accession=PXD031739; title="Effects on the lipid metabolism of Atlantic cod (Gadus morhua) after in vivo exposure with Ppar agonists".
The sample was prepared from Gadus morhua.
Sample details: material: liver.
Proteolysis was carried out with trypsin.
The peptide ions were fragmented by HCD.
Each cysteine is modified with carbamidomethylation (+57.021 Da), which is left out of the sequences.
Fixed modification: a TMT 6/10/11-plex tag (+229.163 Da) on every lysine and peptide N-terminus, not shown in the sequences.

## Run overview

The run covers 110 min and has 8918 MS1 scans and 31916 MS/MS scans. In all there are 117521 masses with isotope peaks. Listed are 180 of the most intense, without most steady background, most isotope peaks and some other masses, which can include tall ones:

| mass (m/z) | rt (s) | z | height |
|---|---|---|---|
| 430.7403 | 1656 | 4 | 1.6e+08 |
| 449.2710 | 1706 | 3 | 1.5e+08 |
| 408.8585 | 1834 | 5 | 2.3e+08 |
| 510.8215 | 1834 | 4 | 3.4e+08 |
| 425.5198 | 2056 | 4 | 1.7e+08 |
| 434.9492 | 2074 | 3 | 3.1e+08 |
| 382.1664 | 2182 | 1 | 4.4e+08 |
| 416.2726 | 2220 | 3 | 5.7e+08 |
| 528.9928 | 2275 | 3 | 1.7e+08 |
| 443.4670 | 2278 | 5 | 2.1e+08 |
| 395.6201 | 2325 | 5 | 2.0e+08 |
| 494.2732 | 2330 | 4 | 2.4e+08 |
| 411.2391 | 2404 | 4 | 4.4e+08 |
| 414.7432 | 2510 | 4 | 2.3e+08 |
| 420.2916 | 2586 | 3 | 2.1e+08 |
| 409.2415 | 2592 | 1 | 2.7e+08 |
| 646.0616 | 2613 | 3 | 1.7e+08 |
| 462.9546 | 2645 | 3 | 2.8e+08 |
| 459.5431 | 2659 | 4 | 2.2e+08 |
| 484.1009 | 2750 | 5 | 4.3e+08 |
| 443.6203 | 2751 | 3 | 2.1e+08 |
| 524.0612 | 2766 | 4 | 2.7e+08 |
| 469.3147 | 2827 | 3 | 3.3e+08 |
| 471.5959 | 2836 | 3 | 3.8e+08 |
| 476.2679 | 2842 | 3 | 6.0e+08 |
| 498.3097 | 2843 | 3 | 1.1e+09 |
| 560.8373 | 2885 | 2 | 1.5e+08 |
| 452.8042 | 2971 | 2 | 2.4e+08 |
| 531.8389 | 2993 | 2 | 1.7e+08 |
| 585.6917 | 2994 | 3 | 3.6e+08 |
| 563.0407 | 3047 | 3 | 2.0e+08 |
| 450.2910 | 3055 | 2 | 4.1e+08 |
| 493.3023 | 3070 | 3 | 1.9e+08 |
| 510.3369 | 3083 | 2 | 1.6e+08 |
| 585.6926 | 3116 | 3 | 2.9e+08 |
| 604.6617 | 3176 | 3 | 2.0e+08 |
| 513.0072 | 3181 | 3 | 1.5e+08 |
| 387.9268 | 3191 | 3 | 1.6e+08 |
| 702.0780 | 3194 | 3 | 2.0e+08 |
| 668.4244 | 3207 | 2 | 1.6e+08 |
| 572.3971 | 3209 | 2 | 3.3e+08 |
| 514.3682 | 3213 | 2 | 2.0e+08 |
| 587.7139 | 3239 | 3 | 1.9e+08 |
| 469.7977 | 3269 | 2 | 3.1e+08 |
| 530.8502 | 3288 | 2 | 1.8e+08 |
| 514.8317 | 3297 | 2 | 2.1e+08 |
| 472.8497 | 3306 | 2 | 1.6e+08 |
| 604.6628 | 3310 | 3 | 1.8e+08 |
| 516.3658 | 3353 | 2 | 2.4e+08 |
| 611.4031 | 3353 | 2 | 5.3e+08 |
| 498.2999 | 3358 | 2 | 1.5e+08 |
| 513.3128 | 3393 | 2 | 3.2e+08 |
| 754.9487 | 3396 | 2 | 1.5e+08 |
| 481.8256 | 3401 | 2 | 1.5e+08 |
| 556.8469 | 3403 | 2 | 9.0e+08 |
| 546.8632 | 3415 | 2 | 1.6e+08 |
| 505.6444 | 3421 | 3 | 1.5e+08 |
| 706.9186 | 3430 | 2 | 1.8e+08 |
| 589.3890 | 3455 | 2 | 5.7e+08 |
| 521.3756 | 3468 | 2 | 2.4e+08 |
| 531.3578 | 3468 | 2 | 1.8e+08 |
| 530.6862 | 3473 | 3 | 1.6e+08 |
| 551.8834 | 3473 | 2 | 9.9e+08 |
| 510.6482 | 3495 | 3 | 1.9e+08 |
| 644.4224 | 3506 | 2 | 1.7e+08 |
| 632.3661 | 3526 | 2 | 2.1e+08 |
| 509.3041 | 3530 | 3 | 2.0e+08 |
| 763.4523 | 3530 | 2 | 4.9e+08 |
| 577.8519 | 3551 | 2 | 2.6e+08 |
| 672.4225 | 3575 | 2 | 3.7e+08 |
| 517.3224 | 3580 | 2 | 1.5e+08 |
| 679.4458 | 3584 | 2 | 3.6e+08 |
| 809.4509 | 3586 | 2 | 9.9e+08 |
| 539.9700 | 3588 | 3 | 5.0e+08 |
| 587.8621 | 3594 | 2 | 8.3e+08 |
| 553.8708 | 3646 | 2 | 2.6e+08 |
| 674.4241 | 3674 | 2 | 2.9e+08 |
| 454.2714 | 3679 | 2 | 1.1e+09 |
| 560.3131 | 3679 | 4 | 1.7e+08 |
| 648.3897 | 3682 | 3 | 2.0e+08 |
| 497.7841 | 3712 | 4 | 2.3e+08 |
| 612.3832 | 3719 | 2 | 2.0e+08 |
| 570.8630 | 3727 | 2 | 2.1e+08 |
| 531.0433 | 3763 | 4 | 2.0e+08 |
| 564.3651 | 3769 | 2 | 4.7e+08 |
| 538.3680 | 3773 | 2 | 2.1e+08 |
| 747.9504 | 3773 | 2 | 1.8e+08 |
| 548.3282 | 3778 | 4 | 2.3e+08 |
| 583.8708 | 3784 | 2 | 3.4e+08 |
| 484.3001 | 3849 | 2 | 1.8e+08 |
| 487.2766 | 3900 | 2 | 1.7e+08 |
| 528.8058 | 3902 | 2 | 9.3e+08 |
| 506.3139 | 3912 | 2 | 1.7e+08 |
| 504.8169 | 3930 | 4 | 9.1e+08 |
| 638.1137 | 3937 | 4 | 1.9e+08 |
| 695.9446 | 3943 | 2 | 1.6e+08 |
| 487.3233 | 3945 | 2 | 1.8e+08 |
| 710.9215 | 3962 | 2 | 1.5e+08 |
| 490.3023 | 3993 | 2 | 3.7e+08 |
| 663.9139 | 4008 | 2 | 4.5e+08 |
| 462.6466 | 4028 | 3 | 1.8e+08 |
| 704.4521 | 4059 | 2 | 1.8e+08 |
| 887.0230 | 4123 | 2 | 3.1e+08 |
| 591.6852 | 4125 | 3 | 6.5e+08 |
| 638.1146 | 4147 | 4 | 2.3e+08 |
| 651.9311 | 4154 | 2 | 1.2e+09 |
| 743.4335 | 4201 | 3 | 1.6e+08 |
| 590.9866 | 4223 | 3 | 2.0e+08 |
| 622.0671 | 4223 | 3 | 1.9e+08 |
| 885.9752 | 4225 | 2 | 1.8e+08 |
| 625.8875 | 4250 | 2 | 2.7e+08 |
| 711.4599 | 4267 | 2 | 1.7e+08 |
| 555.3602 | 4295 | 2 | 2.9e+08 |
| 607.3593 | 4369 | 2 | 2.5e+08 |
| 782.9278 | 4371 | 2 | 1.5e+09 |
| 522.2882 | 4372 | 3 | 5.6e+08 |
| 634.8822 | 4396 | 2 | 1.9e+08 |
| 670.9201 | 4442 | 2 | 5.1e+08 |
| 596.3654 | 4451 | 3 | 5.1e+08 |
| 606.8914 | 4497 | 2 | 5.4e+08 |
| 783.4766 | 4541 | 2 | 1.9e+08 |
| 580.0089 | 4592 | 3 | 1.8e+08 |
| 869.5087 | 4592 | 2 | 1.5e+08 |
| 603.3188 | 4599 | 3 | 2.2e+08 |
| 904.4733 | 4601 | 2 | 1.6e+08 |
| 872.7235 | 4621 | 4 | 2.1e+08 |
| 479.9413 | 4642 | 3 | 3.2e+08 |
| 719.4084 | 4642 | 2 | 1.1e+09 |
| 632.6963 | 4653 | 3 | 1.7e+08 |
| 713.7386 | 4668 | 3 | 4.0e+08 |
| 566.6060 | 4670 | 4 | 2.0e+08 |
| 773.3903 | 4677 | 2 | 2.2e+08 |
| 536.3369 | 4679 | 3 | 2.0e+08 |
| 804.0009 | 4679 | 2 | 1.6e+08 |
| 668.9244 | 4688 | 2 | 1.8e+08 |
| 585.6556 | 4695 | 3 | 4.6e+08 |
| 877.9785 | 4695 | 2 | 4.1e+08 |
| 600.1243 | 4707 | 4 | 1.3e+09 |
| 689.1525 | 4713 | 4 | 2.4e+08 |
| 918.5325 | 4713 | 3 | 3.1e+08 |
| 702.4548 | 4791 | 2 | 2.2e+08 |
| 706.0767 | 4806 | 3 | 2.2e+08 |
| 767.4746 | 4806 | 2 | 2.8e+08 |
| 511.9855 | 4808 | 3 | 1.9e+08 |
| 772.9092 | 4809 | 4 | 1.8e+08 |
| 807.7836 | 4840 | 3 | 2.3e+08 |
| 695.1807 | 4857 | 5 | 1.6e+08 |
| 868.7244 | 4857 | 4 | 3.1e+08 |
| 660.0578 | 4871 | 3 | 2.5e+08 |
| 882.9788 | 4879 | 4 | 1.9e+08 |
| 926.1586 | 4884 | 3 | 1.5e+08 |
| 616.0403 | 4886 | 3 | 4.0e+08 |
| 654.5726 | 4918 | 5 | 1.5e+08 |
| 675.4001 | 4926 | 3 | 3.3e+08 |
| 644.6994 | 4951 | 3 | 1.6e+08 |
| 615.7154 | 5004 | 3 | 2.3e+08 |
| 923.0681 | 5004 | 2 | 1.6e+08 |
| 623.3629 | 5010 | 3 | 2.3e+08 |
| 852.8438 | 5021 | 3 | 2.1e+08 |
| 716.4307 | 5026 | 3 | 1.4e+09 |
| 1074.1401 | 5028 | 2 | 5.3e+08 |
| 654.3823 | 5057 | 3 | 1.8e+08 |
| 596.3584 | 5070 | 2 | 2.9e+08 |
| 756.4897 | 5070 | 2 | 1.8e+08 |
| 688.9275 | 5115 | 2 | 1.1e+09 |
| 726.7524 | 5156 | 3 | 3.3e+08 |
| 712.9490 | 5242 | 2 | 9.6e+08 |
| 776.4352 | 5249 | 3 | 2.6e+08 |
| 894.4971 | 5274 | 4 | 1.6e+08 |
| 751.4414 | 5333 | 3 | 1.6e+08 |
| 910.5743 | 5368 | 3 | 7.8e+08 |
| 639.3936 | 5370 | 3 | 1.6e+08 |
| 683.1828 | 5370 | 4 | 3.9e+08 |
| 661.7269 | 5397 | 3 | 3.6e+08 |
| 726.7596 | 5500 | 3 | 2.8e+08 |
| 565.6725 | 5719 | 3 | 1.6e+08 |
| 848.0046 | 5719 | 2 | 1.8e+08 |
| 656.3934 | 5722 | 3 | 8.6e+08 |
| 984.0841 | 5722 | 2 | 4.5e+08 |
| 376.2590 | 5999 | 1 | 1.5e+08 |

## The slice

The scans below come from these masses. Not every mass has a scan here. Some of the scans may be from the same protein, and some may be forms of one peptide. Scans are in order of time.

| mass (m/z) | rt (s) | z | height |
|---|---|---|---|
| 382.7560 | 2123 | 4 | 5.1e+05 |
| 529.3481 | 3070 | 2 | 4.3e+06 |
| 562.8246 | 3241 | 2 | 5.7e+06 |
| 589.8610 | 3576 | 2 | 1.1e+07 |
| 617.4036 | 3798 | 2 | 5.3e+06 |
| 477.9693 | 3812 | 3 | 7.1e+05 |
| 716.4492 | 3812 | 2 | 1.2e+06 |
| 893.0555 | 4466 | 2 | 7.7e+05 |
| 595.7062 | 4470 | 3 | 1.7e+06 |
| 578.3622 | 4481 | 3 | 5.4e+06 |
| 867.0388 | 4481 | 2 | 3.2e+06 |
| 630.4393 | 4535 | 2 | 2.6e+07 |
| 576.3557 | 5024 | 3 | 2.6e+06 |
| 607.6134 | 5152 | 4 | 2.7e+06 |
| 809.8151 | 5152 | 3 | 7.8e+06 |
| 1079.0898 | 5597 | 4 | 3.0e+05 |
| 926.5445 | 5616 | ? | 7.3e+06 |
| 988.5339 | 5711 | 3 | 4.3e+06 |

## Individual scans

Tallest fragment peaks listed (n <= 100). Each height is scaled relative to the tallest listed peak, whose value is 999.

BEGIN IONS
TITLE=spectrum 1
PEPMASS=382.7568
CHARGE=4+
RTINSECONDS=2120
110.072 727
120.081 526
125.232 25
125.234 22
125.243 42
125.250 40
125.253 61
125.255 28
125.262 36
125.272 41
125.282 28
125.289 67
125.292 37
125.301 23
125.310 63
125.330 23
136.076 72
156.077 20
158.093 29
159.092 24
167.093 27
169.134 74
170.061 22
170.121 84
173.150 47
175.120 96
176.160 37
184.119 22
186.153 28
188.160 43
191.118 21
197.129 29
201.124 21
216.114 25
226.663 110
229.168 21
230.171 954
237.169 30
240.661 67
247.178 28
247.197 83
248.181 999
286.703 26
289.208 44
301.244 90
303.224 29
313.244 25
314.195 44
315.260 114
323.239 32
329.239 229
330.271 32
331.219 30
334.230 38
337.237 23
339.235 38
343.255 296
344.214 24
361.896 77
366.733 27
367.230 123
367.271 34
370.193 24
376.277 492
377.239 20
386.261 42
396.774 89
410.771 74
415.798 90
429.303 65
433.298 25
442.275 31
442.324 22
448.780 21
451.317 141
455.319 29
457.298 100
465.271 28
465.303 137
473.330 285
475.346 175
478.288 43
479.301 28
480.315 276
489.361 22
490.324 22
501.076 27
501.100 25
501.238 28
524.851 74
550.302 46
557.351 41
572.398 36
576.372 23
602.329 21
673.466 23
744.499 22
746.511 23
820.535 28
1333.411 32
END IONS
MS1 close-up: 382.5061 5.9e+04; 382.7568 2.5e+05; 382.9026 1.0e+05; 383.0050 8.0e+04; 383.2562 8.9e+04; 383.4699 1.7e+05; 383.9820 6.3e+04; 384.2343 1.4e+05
Match: LHFAKPK
ID confidence: 99%
Next best: -
Protein: Dehydrogenase/reductase (SDR family) member 7 (DHRS7, A0A8C4ZBR6)
Peak identities:
* 110.072 = imm H
* 120.081 = imm F
* 230.171 = tag ion
* 237.169 = y2++
* 240.661 = b2++
* 314.195 = b3++
* 315.260 = a1
* 343.255 = b1
* 376.277 = y1
* 415.798 = y3++
* 451.317 = y4++
* 455.319 = y2-H2O
* 473.330 = y2
* 480.315 = b2
* 524.851 = y5++
* 576.372 = internal FAK

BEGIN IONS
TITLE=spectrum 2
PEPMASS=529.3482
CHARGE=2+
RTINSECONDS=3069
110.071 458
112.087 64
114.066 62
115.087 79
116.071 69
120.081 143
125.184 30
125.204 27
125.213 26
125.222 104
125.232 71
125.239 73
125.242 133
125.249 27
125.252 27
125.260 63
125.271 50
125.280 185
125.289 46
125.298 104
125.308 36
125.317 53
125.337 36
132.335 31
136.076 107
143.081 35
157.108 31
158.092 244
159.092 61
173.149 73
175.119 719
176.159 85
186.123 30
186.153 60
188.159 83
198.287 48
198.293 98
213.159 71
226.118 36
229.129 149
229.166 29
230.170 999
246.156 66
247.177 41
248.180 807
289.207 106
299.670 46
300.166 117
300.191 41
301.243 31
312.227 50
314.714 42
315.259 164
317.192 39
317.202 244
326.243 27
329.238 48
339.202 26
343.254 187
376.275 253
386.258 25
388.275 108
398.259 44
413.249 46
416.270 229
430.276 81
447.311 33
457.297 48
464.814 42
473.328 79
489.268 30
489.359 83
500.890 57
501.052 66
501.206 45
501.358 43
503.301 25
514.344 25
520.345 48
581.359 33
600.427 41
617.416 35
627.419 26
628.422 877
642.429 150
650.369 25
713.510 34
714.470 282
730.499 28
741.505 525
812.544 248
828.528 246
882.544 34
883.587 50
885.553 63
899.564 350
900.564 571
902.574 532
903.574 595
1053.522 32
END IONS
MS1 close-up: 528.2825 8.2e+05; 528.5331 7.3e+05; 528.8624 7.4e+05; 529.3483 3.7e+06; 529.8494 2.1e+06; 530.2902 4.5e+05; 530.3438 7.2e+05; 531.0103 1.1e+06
Match: SVLVLAAR
ID confidence: 99%
Next best: -
Protein: Sepiapterin reductase (spra, A0A8C4ZA52)
Peak identities:
* 112.087 = imm R-NH3
* 157.108 = y1-H2O
* 158.092 = y1-NH3
* 175.119 = y1
* 229.129 = y2-NH3
* 230.170 = tag ion
* 246.156 = y2
* 289.207 = a1
* 300.166 = y3-NH3
* 312.227 = internal VLV
* 317.192 = y3
* 317.202 = b1
* 326.243 = internal LVL
* 388.275 = a2
* 398.259 = b2-H2O
* 413.249 = y4-NH3
* 416.270 = b2
* 430.276 = y4
* 501.358 = a3
* 520.345 = parent-H2O++
* 600.427 = a4
* 628.422 = b4
* 642.429 = y6
* 713.510 = a5
* 741.505 = b5
* 812.544 = b6
* 883.587 = b7

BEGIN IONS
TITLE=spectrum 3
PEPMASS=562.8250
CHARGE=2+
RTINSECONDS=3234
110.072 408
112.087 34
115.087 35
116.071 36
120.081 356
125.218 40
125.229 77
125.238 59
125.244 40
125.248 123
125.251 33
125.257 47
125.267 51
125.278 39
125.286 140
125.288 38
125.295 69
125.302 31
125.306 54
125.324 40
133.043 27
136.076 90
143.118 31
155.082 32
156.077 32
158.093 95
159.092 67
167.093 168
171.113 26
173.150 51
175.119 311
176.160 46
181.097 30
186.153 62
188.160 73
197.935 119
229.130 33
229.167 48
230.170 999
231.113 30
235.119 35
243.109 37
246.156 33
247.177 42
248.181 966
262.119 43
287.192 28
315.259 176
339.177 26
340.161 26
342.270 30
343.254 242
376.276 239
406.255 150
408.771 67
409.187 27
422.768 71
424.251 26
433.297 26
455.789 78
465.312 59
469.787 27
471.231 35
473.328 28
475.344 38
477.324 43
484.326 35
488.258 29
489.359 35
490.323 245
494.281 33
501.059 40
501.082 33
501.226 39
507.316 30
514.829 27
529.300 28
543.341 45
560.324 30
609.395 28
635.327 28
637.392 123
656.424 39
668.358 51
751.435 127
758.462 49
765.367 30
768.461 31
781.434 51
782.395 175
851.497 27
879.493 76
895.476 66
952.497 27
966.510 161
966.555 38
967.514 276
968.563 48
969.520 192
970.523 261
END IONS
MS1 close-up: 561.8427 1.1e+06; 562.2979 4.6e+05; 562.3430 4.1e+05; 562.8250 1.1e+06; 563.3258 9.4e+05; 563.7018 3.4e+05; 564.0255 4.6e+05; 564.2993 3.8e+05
Match: IFFNQAR
ID confidence: 98%
Next best: -
Protein: methylcrotonoyl-CoA carboxylase (mccc2, A0A8C5BVI6)
Peak identities:
* 112.087 = imm R-NH3
* 120.081 = imm F
* 158.093 = y1-NH3
* 175.119 = y1
* 229.130 = y2-NH3
* 230.170 = tag ion
* 246.156 = y2
* 315.259 = a1
* 343.254 = b1
* 409.187 = internal FFN
* 471.231 = y4-NH3
* 488.258 = y4
* 490.323 = b2
* 609.395 = a3
* 635.327 = y5
* 637.392 = b3
* 751.435 = b4
* 765.367 = y6-NH3
* 782.395 = y6
* 851.497 = a5
* 879.493 = b5

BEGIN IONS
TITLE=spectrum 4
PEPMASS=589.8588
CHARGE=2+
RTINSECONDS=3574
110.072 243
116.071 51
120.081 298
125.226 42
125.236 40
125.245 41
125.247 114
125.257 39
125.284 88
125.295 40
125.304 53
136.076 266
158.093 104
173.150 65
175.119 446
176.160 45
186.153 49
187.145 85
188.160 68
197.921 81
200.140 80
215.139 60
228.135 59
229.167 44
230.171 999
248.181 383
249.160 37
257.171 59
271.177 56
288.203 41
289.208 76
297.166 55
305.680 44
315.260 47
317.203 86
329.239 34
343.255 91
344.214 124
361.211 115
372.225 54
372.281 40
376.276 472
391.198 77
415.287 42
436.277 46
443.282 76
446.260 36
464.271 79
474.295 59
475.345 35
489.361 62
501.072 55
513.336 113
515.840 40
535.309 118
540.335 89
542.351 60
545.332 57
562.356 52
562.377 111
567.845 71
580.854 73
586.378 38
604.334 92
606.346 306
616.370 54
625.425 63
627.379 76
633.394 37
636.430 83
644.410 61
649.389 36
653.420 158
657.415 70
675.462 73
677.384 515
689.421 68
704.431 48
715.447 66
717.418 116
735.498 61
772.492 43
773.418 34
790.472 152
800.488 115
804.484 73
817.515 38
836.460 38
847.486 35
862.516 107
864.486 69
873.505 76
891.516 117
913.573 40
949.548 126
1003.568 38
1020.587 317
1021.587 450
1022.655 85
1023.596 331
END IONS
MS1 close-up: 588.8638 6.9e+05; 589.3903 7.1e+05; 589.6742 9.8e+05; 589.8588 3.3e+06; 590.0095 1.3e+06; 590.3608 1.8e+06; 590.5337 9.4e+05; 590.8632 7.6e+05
Match: SFAAAITLR
ID confidence: 99%
Next best: -
Protein: C2H2-type domain-containing protein (A0A8C5CEA5)
Peak identities:
* 120.081 = imm F
* 158.093 = y1-NH3
* 175.119 = y1
* 230.171 = tag ion
* 271.177 = y2-NH3
* 288.203 = y2
* 289.208 = a1
* 317.203 = b1
* 372.225 = y3-NH3
* 436.277 = a2
* 446.260 = b2-H2O
* 464.271 = b2
* 535.309 = b3
* 580.854 = parent-H2O++
* 606.346 = b4
* 627.379 = y6-NH3
* 644.410 = y6
* 649.389 = a5
* 677.384 = b5
* 715.447 = y7
* 790.472 = b6
* 862.516 = y8
* 873.505 = b7-H2O
* 891.516 = b7

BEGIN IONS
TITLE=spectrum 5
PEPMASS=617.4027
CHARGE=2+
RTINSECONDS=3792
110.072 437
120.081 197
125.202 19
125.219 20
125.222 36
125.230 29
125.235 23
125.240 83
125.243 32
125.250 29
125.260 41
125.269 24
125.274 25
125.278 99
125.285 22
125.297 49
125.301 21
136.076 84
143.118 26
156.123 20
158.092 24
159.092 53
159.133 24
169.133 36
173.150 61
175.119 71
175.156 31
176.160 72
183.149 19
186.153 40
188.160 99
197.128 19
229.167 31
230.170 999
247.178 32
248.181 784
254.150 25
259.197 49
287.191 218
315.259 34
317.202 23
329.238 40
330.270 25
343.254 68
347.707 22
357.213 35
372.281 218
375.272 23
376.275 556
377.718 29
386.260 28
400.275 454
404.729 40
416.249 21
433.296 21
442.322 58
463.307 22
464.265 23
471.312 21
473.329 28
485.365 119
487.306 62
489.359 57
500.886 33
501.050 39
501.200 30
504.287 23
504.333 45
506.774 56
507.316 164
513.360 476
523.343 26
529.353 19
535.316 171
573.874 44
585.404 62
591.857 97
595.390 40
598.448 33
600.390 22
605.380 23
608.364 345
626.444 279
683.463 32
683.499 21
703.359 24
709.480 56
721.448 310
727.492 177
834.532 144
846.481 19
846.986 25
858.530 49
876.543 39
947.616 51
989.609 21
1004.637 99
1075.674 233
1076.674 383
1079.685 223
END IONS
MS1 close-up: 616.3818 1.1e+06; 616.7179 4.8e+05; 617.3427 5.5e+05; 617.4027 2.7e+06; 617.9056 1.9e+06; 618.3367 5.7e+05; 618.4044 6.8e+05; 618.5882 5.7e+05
Match: GLIITMK
ID confidence: 99%
Next best: -
Protein: Phenazine biosynthesis-like domain-containing protein (pbld, A0A8C5B6Y4)
Peak identities:
* 230.170 = tag ion
* 259.197 = a1
* 287.191 = b1
* 372.281 = a2
* 376.275 = y1
* 400.275 = b2
* 485.365 = a3
* 507.316 = y2
* 513.360 = b3
* 598.448 = a4
* 608.364 = y3
* 626.444 = b4
* 709.480 = b5-H2O
* 721.448 = y4
* 727.492 = b5
* 834.532 = y5
* 858.530 = b6
* 947.616 = y6

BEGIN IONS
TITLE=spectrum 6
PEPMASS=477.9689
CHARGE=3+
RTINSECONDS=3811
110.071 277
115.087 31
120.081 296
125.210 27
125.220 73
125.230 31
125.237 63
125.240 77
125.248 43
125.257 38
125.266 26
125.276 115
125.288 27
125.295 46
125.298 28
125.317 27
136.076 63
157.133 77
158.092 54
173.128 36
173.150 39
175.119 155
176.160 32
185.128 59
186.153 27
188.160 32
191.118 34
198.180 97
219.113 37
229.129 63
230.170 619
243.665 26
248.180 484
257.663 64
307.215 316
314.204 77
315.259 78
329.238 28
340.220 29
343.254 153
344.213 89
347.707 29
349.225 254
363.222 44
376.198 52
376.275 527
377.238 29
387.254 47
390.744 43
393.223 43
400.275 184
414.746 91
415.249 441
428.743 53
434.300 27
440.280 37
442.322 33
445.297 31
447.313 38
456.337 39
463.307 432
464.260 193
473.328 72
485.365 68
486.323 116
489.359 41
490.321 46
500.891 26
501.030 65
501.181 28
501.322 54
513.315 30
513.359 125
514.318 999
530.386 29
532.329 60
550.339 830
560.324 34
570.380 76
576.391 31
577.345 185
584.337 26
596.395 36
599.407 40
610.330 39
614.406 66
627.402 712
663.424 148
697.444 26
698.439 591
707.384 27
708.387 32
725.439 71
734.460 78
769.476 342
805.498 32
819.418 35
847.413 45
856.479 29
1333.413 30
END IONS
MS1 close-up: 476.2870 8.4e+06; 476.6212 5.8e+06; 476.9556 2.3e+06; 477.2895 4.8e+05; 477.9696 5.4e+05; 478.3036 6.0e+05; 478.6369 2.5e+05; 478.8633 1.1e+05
Match: NAVIAALSSK
ID confidence: 99%
Next best: -
Protein: Ubiquitin-conjugating enzyme E2 K (UBE2K, A0A8C4YVR0)
Peak identities:
* 157.133 = internal IA-CO
* 185.128 = internal IA
* 230.170 = tag ion
* 344.213 = b1
* 376.275 = y1
* 387.254 = a2
* 415.249 = b2
* 445.297 = y2-H2O
* 463.307 = y2
* 486.323 = a3
* 514.318 = b3
* 532.329 = y3-H2O
* 550.339 = y3
* 599.407 = a4
* 627.402 = b4
* 663.424 = y4
* 698.439 = b5
* 734.460 = y5
* 769.476 = b6
* 805.498 = y6

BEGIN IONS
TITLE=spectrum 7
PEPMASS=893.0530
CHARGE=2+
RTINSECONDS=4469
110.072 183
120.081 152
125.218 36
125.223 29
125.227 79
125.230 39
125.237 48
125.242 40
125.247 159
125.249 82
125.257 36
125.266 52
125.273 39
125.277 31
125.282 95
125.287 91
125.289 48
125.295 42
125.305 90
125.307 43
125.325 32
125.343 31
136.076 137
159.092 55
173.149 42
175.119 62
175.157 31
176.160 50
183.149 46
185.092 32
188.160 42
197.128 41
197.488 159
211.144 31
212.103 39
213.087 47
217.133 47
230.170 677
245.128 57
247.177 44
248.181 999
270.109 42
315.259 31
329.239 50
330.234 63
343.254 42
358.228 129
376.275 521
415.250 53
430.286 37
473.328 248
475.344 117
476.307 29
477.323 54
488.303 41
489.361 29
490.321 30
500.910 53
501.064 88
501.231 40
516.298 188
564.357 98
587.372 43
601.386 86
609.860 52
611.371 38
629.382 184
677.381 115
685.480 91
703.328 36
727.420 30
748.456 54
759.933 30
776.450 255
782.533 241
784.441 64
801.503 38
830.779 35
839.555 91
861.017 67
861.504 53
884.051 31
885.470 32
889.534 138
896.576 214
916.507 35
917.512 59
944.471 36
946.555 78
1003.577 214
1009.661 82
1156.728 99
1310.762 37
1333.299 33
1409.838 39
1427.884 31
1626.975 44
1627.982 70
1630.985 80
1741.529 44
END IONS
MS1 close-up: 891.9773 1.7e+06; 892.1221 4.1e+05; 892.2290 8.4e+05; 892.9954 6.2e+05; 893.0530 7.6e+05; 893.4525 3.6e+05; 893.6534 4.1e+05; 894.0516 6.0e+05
Match: QGTIFLGGPPLVK
ID confidence: 99%
Next best: -
Protein: methylcrotonoyl-CoA carboxylase (mccc2, A0A8C5BVI6)
Peak identities:
* 120.081 = imm F
* 212.103 = internal GGP
* 230.170 = tag ion
* 330.234 = a1
* 358.228 = b1
* 376.275 = y1
* 415.250 = b2
* 475.344 = y2
* 488.303 = a3
* 516.298 = b3
* 601.386 = a4
* 611.371 = b4-H2O
* 629.382 = b4
* 685.480 = y4
* 748.456 = a5
* 776.450 = b5
* 782.533 = y5
* 839.555 = y6
* 884.051 = parent-H2O++
* 889.534 = b6
* 896.576 = y7
* 946.555 = b7
* 1003.577 = b8
* 1009.661 = y8
* 1156.728 = y9
* 1310.762 = b11
* 1409.838 = b12
* 1427.884 = y12

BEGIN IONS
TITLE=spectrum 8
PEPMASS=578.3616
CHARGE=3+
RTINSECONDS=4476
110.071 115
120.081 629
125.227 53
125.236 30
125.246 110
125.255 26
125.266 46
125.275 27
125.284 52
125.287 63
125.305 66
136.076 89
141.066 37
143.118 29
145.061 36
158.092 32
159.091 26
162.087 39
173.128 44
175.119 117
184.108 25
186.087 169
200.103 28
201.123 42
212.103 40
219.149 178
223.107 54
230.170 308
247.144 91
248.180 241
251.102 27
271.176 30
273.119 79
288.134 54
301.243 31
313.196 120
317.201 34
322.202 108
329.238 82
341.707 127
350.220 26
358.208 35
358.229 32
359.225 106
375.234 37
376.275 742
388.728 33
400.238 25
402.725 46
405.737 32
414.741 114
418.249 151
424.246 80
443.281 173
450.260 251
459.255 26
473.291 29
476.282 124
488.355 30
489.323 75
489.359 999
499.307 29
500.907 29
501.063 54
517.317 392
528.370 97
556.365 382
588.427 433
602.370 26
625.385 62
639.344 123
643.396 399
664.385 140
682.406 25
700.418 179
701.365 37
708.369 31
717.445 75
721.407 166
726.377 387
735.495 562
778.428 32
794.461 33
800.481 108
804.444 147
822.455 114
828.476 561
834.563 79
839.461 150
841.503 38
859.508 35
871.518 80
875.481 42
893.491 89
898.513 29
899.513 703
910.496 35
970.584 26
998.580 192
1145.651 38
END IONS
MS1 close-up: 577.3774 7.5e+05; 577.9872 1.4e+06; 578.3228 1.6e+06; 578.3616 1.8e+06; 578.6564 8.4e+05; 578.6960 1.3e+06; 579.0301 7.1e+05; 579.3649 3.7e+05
Match: VNISGQAVFVLK
ID confidence: 99%
Next best: -
Protein: Phenazine biosynthesis-like domain-containing protein (pbld, A0A8C5B6Y4)
Peak identities:
* 120.081 = imm F
* 145.061 = internal SG
* 158.092 = internal GQ-CO
* 173.128 = internal IS-CO
* 186.087 = internal GQ
* 200.103 = internal QA
* 201.123 = internal IS
* 219.149 = internal VF-CO
* 230.170 = tag ion
* 247.144 = internal VF
* 273.119 = internal SGQ
* 301.243 = a1
* 329.238 = b1
* 376.275 = y1
* 443.281 = b2
* 489.359 = y2
* 528.370 = a3
* 556.365 = b3
* 588.427 = y3
* 625.385 = b4-H2O
* 643.396 = b4
* 682.406 = b5-H2O
* 700.418 = b5
* 735.495 = y4
* 800.481 = a6
* 828.476 = b6
* 834.563 = y5
* 871.518 = a7
* 899.513 = b7
* 970.584 = a8
* 998.580 = b8
* 1145.651 = b9
Another precursor seems to contribute: STVFGTALSYTSLR (3+), giving y1 175.119, y3 375.234, b2 418.249, y4 476.282, b3 517.317, y5 639.344, b4 664.385, b5 721.407, y6 726.377, b6 822.455, y7 839.461, b7 893.491, y8 910.496

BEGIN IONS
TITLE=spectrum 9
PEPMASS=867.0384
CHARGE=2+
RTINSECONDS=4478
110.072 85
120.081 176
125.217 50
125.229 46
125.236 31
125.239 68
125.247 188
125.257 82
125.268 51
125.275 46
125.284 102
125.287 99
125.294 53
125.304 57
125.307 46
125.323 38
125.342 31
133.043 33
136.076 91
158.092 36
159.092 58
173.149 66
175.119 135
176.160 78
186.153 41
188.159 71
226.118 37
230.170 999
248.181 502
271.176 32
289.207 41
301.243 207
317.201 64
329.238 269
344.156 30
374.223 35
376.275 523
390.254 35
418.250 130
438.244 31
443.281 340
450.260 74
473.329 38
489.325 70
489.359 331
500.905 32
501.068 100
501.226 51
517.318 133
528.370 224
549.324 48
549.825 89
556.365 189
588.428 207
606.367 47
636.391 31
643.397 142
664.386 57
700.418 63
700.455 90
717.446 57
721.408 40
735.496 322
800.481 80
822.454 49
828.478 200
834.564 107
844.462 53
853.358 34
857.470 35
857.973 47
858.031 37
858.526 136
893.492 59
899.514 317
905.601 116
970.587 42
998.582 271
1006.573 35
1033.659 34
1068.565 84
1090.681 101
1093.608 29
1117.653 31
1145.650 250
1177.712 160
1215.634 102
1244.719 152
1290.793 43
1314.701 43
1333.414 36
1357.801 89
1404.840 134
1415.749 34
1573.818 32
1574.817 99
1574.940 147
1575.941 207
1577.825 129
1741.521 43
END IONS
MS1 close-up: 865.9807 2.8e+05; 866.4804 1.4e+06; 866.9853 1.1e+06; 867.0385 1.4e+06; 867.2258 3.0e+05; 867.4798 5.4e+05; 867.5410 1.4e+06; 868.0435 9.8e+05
Same neutral mass as scan 8, in a different charge state and at about the same time. Shared peaks include that scan's b7, b8, b9, y1, y2, y3, y4 and y5.
Match: VNISGQAVFVLK
ID confidence: 99%
Next best: -
Protein: Phenazine biosynthesis-like domain-containing protein (pbld, A0A8C5B6Y4)
Peak identities:
* 120.081 = imm F
* 230.170 = tag ion
* 301.243 = a1
* 329.238 = b1
* 344.156 = internal SGQA
* 376.275 = y1
* 443.281 = b2
* 489.359 = y2
* 528.370 = a3
* 556.365 = b3
* 588.428 = y3
* 643.397 = b4
* 700.418 = b5
* 735.496 = y4
* 800.481 = a6
* 828.478 = b6
* 834.564 = y5
* 858.031 = parent-H2O++
* 858.526 = parent-NH3++
* 899.514 = b7
* 905.601 = y6
* 970.587 = a8
* 998.582 = b8
* 1033.659 = y7
* 1090.681 = y8
* 1117.653 = a9
* 1145.650 = b9
* 1177.712 = y9
* 1244.719 = b10
* 1290.793 = y10
* 1357.801 = b11
* 1404.840 = y11
Another precursor seems to contribute: STVFGTALSYTSLR (2+), giving y1 175.119, b2 418.250, b3 517.318, b4 664.386, b5 721.408, b6 822.454, b7 893.492, b8 1006.573, y10 1068.565, b9 1093.608, y11 1215.634, y12 1314.701, y13 1415.749

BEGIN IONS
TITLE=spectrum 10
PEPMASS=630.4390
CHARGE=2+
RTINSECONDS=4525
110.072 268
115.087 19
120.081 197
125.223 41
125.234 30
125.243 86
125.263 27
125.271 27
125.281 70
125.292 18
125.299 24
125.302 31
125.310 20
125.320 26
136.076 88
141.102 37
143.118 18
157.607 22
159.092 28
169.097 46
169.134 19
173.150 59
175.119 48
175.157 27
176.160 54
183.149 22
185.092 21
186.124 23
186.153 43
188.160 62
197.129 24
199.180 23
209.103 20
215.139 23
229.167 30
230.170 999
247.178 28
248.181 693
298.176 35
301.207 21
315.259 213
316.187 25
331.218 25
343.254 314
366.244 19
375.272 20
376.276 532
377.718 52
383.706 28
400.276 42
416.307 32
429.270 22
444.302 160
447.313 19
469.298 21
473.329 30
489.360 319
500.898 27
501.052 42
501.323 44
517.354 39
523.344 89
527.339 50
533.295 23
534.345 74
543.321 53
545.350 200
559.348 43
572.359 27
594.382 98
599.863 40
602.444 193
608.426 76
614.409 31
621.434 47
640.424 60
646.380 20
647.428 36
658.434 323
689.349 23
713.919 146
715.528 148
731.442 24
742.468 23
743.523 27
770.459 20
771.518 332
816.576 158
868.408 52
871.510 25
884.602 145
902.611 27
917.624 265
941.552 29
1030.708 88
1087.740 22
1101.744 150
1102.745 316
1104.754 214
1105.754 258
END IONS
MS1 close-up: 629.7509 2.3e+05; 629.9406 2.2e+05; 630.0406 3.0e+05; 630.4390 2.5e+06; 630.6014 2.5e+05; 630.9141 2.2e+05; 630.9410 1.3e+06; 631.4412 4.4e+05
Match: LTTLLLK
ID confidence: 99%
Next best: -
Protein: Sepiapterin reductase (spra, A0A8C4ZA52)
Peak identities:
* 230.170 = tag ion
* 298.176 = internal TTL-H2O
* 315.259 = a1
* 316.187 = internal TTL
* 343.254 = b1
* 376.276 = y1
* 400.276 = y5-NH3++
* 416.307 = a2
* 429.270 = internal TTLL
* 444.302 = b2
* 489.360 = y2
* 517.354 = a3
* 527.339 = b3-H2O
* 545.350 = b3
* 602.444 = y3
* 621.434 = parent-H2O++
* 640.424 = b4-H2O
* 658.434 = b4
* 715.528 = y4
* 743.523 = a5
* 771.518 = b5
* 816.576 = y5
* 884.602 = b6
* 917.624 = y6

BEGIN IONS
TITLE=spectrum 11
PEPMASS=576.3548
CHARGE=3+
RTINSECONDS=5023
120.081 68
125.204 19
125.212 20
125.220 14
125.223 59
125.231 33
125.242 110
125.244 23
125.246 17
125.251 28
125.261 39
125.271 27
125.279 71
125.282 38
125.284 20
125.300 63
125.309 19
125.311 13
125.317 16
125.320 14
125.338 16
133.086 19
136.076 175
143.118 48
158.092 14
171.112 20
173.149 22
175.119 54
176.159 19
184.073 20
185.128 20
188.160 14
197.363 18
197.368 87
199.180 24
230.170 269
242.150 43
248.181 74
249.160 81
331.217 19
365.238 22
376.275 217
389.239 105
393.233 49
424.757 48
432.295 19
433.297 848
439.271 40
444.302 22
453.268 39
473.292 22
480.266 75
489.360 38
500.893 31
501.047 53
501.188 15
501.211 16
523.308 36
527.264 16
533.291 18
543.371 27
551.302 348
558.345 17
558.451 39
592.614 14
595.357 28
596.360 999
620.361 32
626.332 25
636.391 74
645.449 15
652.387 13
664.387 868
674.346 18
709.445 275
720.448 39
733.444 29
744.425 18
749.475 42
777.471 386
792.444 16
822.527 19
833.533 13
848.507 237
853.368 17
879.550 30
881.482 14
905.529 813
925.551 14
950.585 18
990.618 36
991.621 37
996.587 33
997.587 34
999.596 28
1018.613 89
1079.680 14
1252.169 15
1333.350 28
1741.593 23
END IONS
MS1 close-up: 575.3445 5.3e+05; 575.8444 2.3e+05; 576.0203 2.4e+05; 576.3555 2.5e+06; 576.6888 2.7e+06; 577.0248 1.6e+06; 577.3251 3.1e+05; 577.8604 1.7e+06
Match: YSALIAGIIYGK
ID confidence: 99%
Next best: -
Protein: ATP synthase F(0) complex subunit e, mitochondrial (A0A8C5A6V5)
Peak identities:
* 136.076 = imm Y
* 143.118 = internal GI-CO
* 171.112 = internal GI
* 185.128 = internal AL
* 230.170 = tag ion
* 242.150 = internal IAG
* 365.238 = a1
* 376.275 = y1
* 393.233 = b1
* 433.297 = y2
* 480.266 = b2
* 523.308 = a3
* 533.291 = b3-H2O
* 551.302 = b3
* 596.360 = y3
* 636.391 = a4
* 664.387 = b4
* 709.445 = y4
* 749.475 = a5
* 777.471 = b5
* 822.527 = y5
* 848.507 = b6
* 879.550 = y6
* 905.529 = b7
* 950.585 = y7
* 990.618 = a8
* 991.621 = a8 iso1
* 1018.613 = b8

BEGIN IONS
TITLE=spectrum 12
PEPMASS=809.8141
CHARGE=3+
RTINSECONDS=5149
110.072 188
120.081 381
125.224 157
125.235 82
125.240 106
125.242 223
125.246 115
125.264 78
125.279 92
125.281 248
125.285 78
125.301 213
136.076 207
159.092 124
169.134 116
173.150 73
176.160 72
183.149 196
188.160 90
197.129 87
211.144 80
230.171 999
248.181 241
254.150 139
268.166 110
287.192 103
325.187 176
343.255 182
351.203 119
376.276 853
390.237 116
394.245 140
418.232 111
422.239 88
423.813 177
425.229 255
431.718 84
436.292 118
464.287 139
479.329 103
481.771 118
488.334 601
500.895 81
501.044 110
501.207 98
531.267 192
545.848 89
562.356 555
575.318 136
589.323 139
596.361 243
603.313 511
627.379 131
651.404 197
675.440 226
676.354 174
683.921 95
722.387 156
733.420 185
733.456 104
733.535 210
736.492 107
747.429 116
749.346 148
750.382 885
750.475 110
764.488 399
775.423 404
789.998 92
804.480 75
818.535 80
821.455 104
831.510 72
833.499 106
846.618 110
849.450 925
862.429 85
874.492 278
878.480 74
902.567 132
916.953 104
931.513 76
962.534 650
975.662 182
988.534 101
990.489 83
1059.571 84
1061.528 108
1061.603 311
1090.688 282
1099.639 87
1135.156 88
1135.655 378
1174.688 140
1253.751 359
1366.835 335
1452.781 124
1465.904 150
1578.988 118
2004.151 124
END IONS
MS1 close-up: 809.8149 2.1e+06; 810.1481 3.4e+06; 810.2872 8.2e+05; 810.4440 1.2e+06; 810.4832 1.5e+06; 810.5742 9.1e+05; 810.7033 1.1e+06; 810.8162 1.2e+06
Match: GMGGAFVLVLYDELKK
ID confidence: 50%
Next best: GMGGAFVLVLYDEIKK (50%)
I/L variants: identical fragment masses.
Protein: ADP/ATP translocase (si:dkey-251i10.1, A0A8C4YYC8)
Peak identities (top candidate):
* 120.081 = imm F
* 136.076 = imm Y
* 230.171 = tag ion
* 287.192 = b1
* 376.276 = y1
* 390.237 = a2
* 418.232 = b2
* 423.813 = y3++
* 479.329 = y4-H2O++
* 488.334 = y4++
* 545.848 = y5++
* 575.318 = a5
* 603.313 = b5
* 627.379 = y6++
* 683.921 = y7++
* 722.387 = a6
* 733.456 = y8++
* 733.535 = y2
* 750.382 = b6
* 789.998 = y9++
* 821.455 = a7
* 846.618 = y3
* 849.450 = b7
* 962.534 = b8
* 975.662 = y4
* 1061.603 = b9
* 1090.688 = y5
* 1174.688 = b10
* 1253.751 = y6
* 1366.835 = y7
* 1452.781 = b12
* 1465.904 = y8
* 1578.988 = y9

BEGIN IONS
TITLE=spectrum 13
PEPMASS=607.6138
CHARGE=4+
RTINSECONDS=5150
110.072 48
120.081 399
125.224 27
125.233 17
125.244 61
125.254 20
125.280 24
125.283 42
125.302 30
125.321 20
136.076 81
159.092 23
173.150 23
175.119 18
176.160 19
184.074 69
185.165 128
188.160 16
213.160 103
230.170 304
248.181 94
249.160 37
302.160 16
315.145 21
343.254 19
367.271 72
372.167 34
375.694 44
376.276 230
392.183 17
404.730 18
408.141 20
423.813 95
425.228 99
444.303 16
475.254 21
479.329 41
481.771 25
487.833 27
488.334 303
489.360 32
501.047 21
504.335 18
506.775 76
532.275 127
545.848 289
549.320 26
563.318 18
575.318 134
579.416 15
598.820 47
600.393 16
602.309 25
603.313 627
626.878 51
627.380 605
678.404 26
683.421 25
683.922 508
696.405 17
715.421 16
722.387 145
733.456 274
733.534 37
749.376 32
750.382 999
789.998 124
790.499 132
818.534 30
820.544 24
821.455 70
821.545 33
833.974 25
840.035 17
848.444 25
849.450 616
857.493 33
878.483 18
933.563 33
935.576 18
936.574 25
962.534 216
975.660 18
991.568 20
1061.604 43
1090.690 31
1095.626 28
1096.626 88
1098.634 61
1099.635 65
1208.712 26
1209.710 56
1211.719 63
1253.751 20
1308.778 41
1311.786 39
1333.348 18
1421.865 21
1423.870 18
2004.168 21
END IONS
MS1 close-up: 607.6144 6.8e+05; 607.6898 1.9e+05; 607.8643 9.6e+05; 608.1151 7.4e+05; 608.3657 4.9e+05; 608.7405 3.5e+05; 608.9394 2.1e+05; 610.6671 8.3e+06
Match: GMGGAFVLVLYDELKK
ID confidence: 50%
Next best: GMGGAFVLVLYDEIKK (50%)
I/L variants: identical fragment masses.
Protein: ADP/ATP translocase (si:dkey-251i10.1, A0A8C4YYC8)
Peak identities (top candidate):
* 120.081 = imm F
* 136.076 = imm Y
* 185.165 = internal VL-CO
* 213.160 = internal VL
* 230.170 = tag ion
* 367.271 = y2++
* 376.276 = y1
* 392.183 = internal LYD
* 408.141 = internal YDE
* 423.813 = y3++
* 475.254 = b3
* 479.329 = y4-H2O++
* 488.334 = y4++
* 532.275 = b4
* 545.848 = y5++
* 575.318 = a5
* 600.393 = internal ELK
* 603.313 = b5
* 627.380 = y6++
* 683.922 = y7++
* 715.421 = internal DELK
* 722.387 = a6
* 733.456 = y8++
* 733.534 = y2
* 750.382 = b6
* 789.998 = y9++
* 790.499 = y9++ iso1
* 821.455 = a7
* 849.450 = b7
* 962.534 = b8
* 975.660 = y4
* 1061.604 = b9
* 1090.690 = y5
* 1253.751 = y6

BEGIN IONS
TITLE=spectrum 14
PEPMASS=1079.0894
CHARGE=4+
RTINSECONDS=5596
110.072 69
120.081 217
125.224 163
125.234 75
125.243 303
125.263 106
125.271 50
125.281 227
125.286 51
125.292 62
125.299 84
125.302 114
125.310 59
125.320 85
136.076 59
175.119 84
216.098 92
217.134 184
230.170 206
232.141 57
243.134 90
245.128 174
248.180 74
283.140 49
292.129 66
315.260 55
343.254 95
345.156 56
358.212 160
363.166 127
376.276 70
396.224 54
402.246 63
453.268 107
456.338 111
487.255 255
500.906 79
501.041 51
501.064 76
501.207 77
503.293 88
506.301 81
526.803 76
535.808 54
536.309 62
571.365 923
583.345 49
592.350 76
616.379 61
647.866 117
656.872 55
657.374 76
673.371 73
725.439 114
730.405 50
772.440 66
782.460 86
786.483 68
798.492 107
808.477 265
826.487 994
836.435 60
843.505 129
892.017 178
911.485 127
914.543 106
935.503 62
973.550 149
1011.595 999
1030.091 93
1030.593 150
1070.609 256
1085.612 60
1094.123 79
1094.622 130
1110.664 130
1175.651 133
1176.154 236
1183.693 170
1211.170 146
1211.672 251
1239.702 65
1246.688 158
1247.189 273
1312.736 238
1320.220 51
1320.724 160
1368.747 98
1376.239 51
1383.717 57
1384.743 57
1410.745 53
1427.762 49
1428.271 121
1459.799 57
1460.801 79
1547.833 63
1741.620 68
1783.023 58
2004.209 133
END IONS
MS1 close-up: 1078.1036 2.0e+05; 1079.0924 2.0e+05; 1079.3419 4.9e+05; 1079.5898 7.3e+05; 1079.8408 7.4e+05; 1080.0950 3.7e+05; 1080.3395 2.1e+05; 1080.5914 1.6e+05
Match: LLDPGTPFLEFSQFAAYQLYGKEEVPAGGIITGIGR
ID confidence: 99%
Next best: -
Protein: methylcrotonoyl-CoA carboxylase (mccc2, A0A8C5BVI6)
Peak identities:
* 120.081 = imm F
* 136.076 = imm Y
* 175.119 = y1
* 216.098 = internal SQ
* 217.134 = internal PF-CO
* 230.170 = tag ion
* 232.141 = y2
* 243.134 = internal LE
* 245.128 = internal PF
* 283.140 = internal PAGG
* 292.129 = internal YQ
* 315.260 = a1
* 343.254 = b1
* 345.156 = internal FSQ-H2O
* 358.212 = internal PFL
* 363.166 = internal FSQ
* 396.224 = internal PAGGI
* 402.246 = y4
* 456.338 = b2
* 487.255 = internal PFLE
* 503.293 = y5
* 506.301 = y11++
* 571.365 = b3
* 616.379 = y6
* 673.371 = internal GKEE
* 725.439 = b5
* 786.483 = y8
* 798.492 = a6
* 808.477 = b6-H2O
* 826.487 = b6
* 843.505 = y9
* 892.017 = y16++
* 914.543 = y10
* 973.550 = y17++
* 1011.595 = y11
* 1030.091 = y18++
* 1030.593 = y18++ iso1
* 1070.609 = b8
* 1085.612 = y19-NH3++
* 1094.123 = y19++
* 1094.622 = y19++ iso1
* 1110.664 = y12
* 1175.651 = y20++
* 1176.154 = y20++ iso1
* 1183.693 = b9
* 1211.170 = y21++
* 1211.672 = y21++ iso1
* 1239.702 = y13
* 1246.688 = y22++
* 1247.189 = y22++ iso1
* 1312.736 = b10
* 1320.220 = y23++
* 1368.747 = y14
* 1427.762 = y25++
* 1428.271 = y25++ iso1
* 1459.799 = b11
* 1460.801 = b11 iso1
* 1783.023 = y16

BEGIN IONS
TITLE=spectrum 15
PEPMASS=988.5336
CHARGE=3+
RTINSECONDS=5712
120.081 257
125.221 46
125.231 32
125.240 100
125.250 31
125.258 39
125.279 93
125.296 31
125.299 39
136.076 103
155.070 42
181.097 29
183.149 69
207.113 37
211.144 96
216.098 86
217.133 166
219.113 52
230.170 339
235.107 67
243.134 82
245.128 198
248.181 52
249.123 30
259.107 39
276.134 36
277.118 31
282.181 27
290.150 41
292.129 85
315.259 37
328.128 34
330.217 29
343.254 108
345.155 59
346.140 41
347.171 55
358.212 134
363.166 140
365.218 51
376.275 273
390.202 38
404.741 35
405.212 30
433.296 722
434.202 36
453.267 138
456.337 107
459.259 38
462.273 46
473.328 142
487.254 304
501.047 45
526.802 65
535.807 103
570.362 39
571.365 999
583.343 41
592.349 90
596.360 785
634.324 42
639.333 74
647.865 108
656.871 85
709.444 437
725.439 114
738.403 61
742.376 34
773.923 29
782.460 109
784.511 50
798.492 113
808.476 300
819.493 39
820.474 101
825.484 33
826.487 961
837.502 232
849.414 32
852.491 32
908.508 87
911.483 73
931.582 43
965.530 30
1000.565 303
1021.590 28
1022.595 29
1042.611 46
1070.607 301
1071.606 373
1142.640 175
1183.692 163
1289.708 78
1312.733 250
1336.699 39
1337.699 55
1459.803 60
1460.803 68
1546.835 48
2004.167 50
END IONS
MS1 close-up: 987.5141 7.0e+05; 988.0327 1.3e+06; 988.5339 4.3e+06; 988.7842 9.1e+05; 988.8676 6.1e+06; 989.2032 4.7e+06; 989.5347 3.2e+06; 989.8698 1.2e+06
Relative to scan 14, the neutral mass is about 1349.75 Da lighter. Shared peaks include scan 14's b2, b3, b5, b6, b8, b9, b10 and b11.
Match: LLDPGTPFLEFSQFAAYQLYGK
ID confidence: 99%
Next best: -
Protein: methylcrotonoyl-CoA carboxylase (mccc2, A0A8C5BVI6)
Peak identities:
* 120.081 = imm F
* 136.076 = imm Y
* 207.113 = internal FS-CO
* 216.098 = internal SQ
* 217.133 = internal PF-CO
* 219.113 = internal FA
* 230.170 = tag ion
* 235.107 = internal FS
* 243.134 = internal LE
* 245.128 = internal PF
* 249.123 = internal EF-CO
* 259.107 = internal EF-H2O
* 276.134 = internal QF
* 277.118 = internal EF
* 290.150 = internal FAA
* 292.129 = internal YQ
* 315.259 = a1
* 343.254 = b1
* 345.155 = internal FSQ-H2O
* 347.171 = internal QFA
* 358.212 = internal PFL
* 363.166 = internal FSQ
* 376.275 = y1
* 390.202 = internal FLE
* 405.212 = internal YQL
* 433.296 = y2
* 434.202 = internal SQFA
* 456.337 = b2
* 459.259 = internal TPFL
* 487.254 = internal PFLE
* 571.365 = b3
* 596.360 = y3
* 634.324 = internal PFLEF
* 709.444 = y4
* 725.439 = b5
* 798.492 = a6
* 808.476 = b6-H2O
* 820.474 = y5-NH3
* 826.487 = b6
* 837.502 = y5
* 1000.565 = y6
* 1042.611 = a8
* 1070.607 = b8
* 1071.606 = y7
* 1142.640 = y8
* 1183.692 = b9
* 1289.708 = y9
* 1312.733 = b10
* 1459.803 = b11
* 1460.803 = b11 iso1
* 1546.835 = b12

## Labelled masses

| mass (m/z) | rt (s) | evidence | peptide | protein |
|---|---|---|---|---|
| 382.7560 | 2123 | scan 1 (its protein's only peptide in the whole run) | LHFAKPK | DHRS7 (rests on one peptide) |
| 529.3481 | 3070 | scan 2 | SVLVLAAR | spra |
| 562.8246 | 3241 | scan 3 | IFFNQAR | mccc2 |
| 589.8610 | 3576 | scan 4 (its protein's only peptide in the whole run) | SFAAAITLR | C2H2-type domain-containing protein (A0A8C5CEA5) (rests on one peptide) |
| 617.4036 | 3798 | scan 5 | GLIITMK | pbld |
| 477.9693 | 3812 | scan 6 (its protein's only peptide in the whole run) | NAVIAALSSK | UBE2K (rests on one peptide) |
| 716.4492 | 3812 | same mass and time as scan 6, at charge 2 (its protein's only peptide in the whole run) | NAVIAALSSK | UBE2K (rests on one peptide) |
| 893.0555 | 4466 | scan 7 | QGTIFLGGPPLVK | mccc2 |
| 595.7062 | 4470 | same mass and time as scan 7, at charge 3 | QGTIFLGGPPLVK | mccc2 |
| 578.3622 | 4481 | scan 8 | VNISGQAVFVLK | pbld |
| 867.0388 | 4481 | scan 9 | VNISGQAVFVLK | pbld |
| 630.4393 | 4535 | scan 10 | LTTLLLK | spra |
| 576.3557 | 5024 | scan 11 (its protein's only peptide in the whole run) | YSALIAGIIYGK | ATP synthase F(0) complex subunit e, mitochondrial (A0A8C5A6V5) (rests on one peptide) |
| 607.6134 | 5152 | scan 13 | GMGGAFVLVLYDELKK (I or L uncertain) | si:dkey-251i10.1 |
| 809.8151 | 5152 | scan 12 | GMGGAFVLVLYDELKK (I or L uncertain) | si:dkey-251i10.1 |
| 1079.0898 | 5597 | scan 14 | LLDPGTPFLEFSQFAAYQLYGKEEVPAGGIITGIGR | mccc2 |
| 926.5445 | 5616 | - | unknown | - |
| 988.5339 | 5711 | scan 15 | LLDPGTPFLEFSQFAAYQLYGK | mccc2 |

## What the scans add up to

- Scans 2 and 10: 2 peptides of Sepiapterin reductase (spra, A0A8C4ZA52). These scans cover residues 39-46 and 246-252 of its 266 residues.
- Scans 3, 7, 14 and 15: 4 peptides of methylcrotonoyl-CoA carboxylase (mccc2, A0A8C5BVI6). These scans cover residues 91-126, 195-201 and 237-249 of its 564 residues.
- Scans 5, 8 and 9: 2 peptides of Phenazine biosynthesis-like domain-containing protein (pbld, A0A8C5B6Y4). These scans cover residues 195-201 and 271-282 of its 287 residues.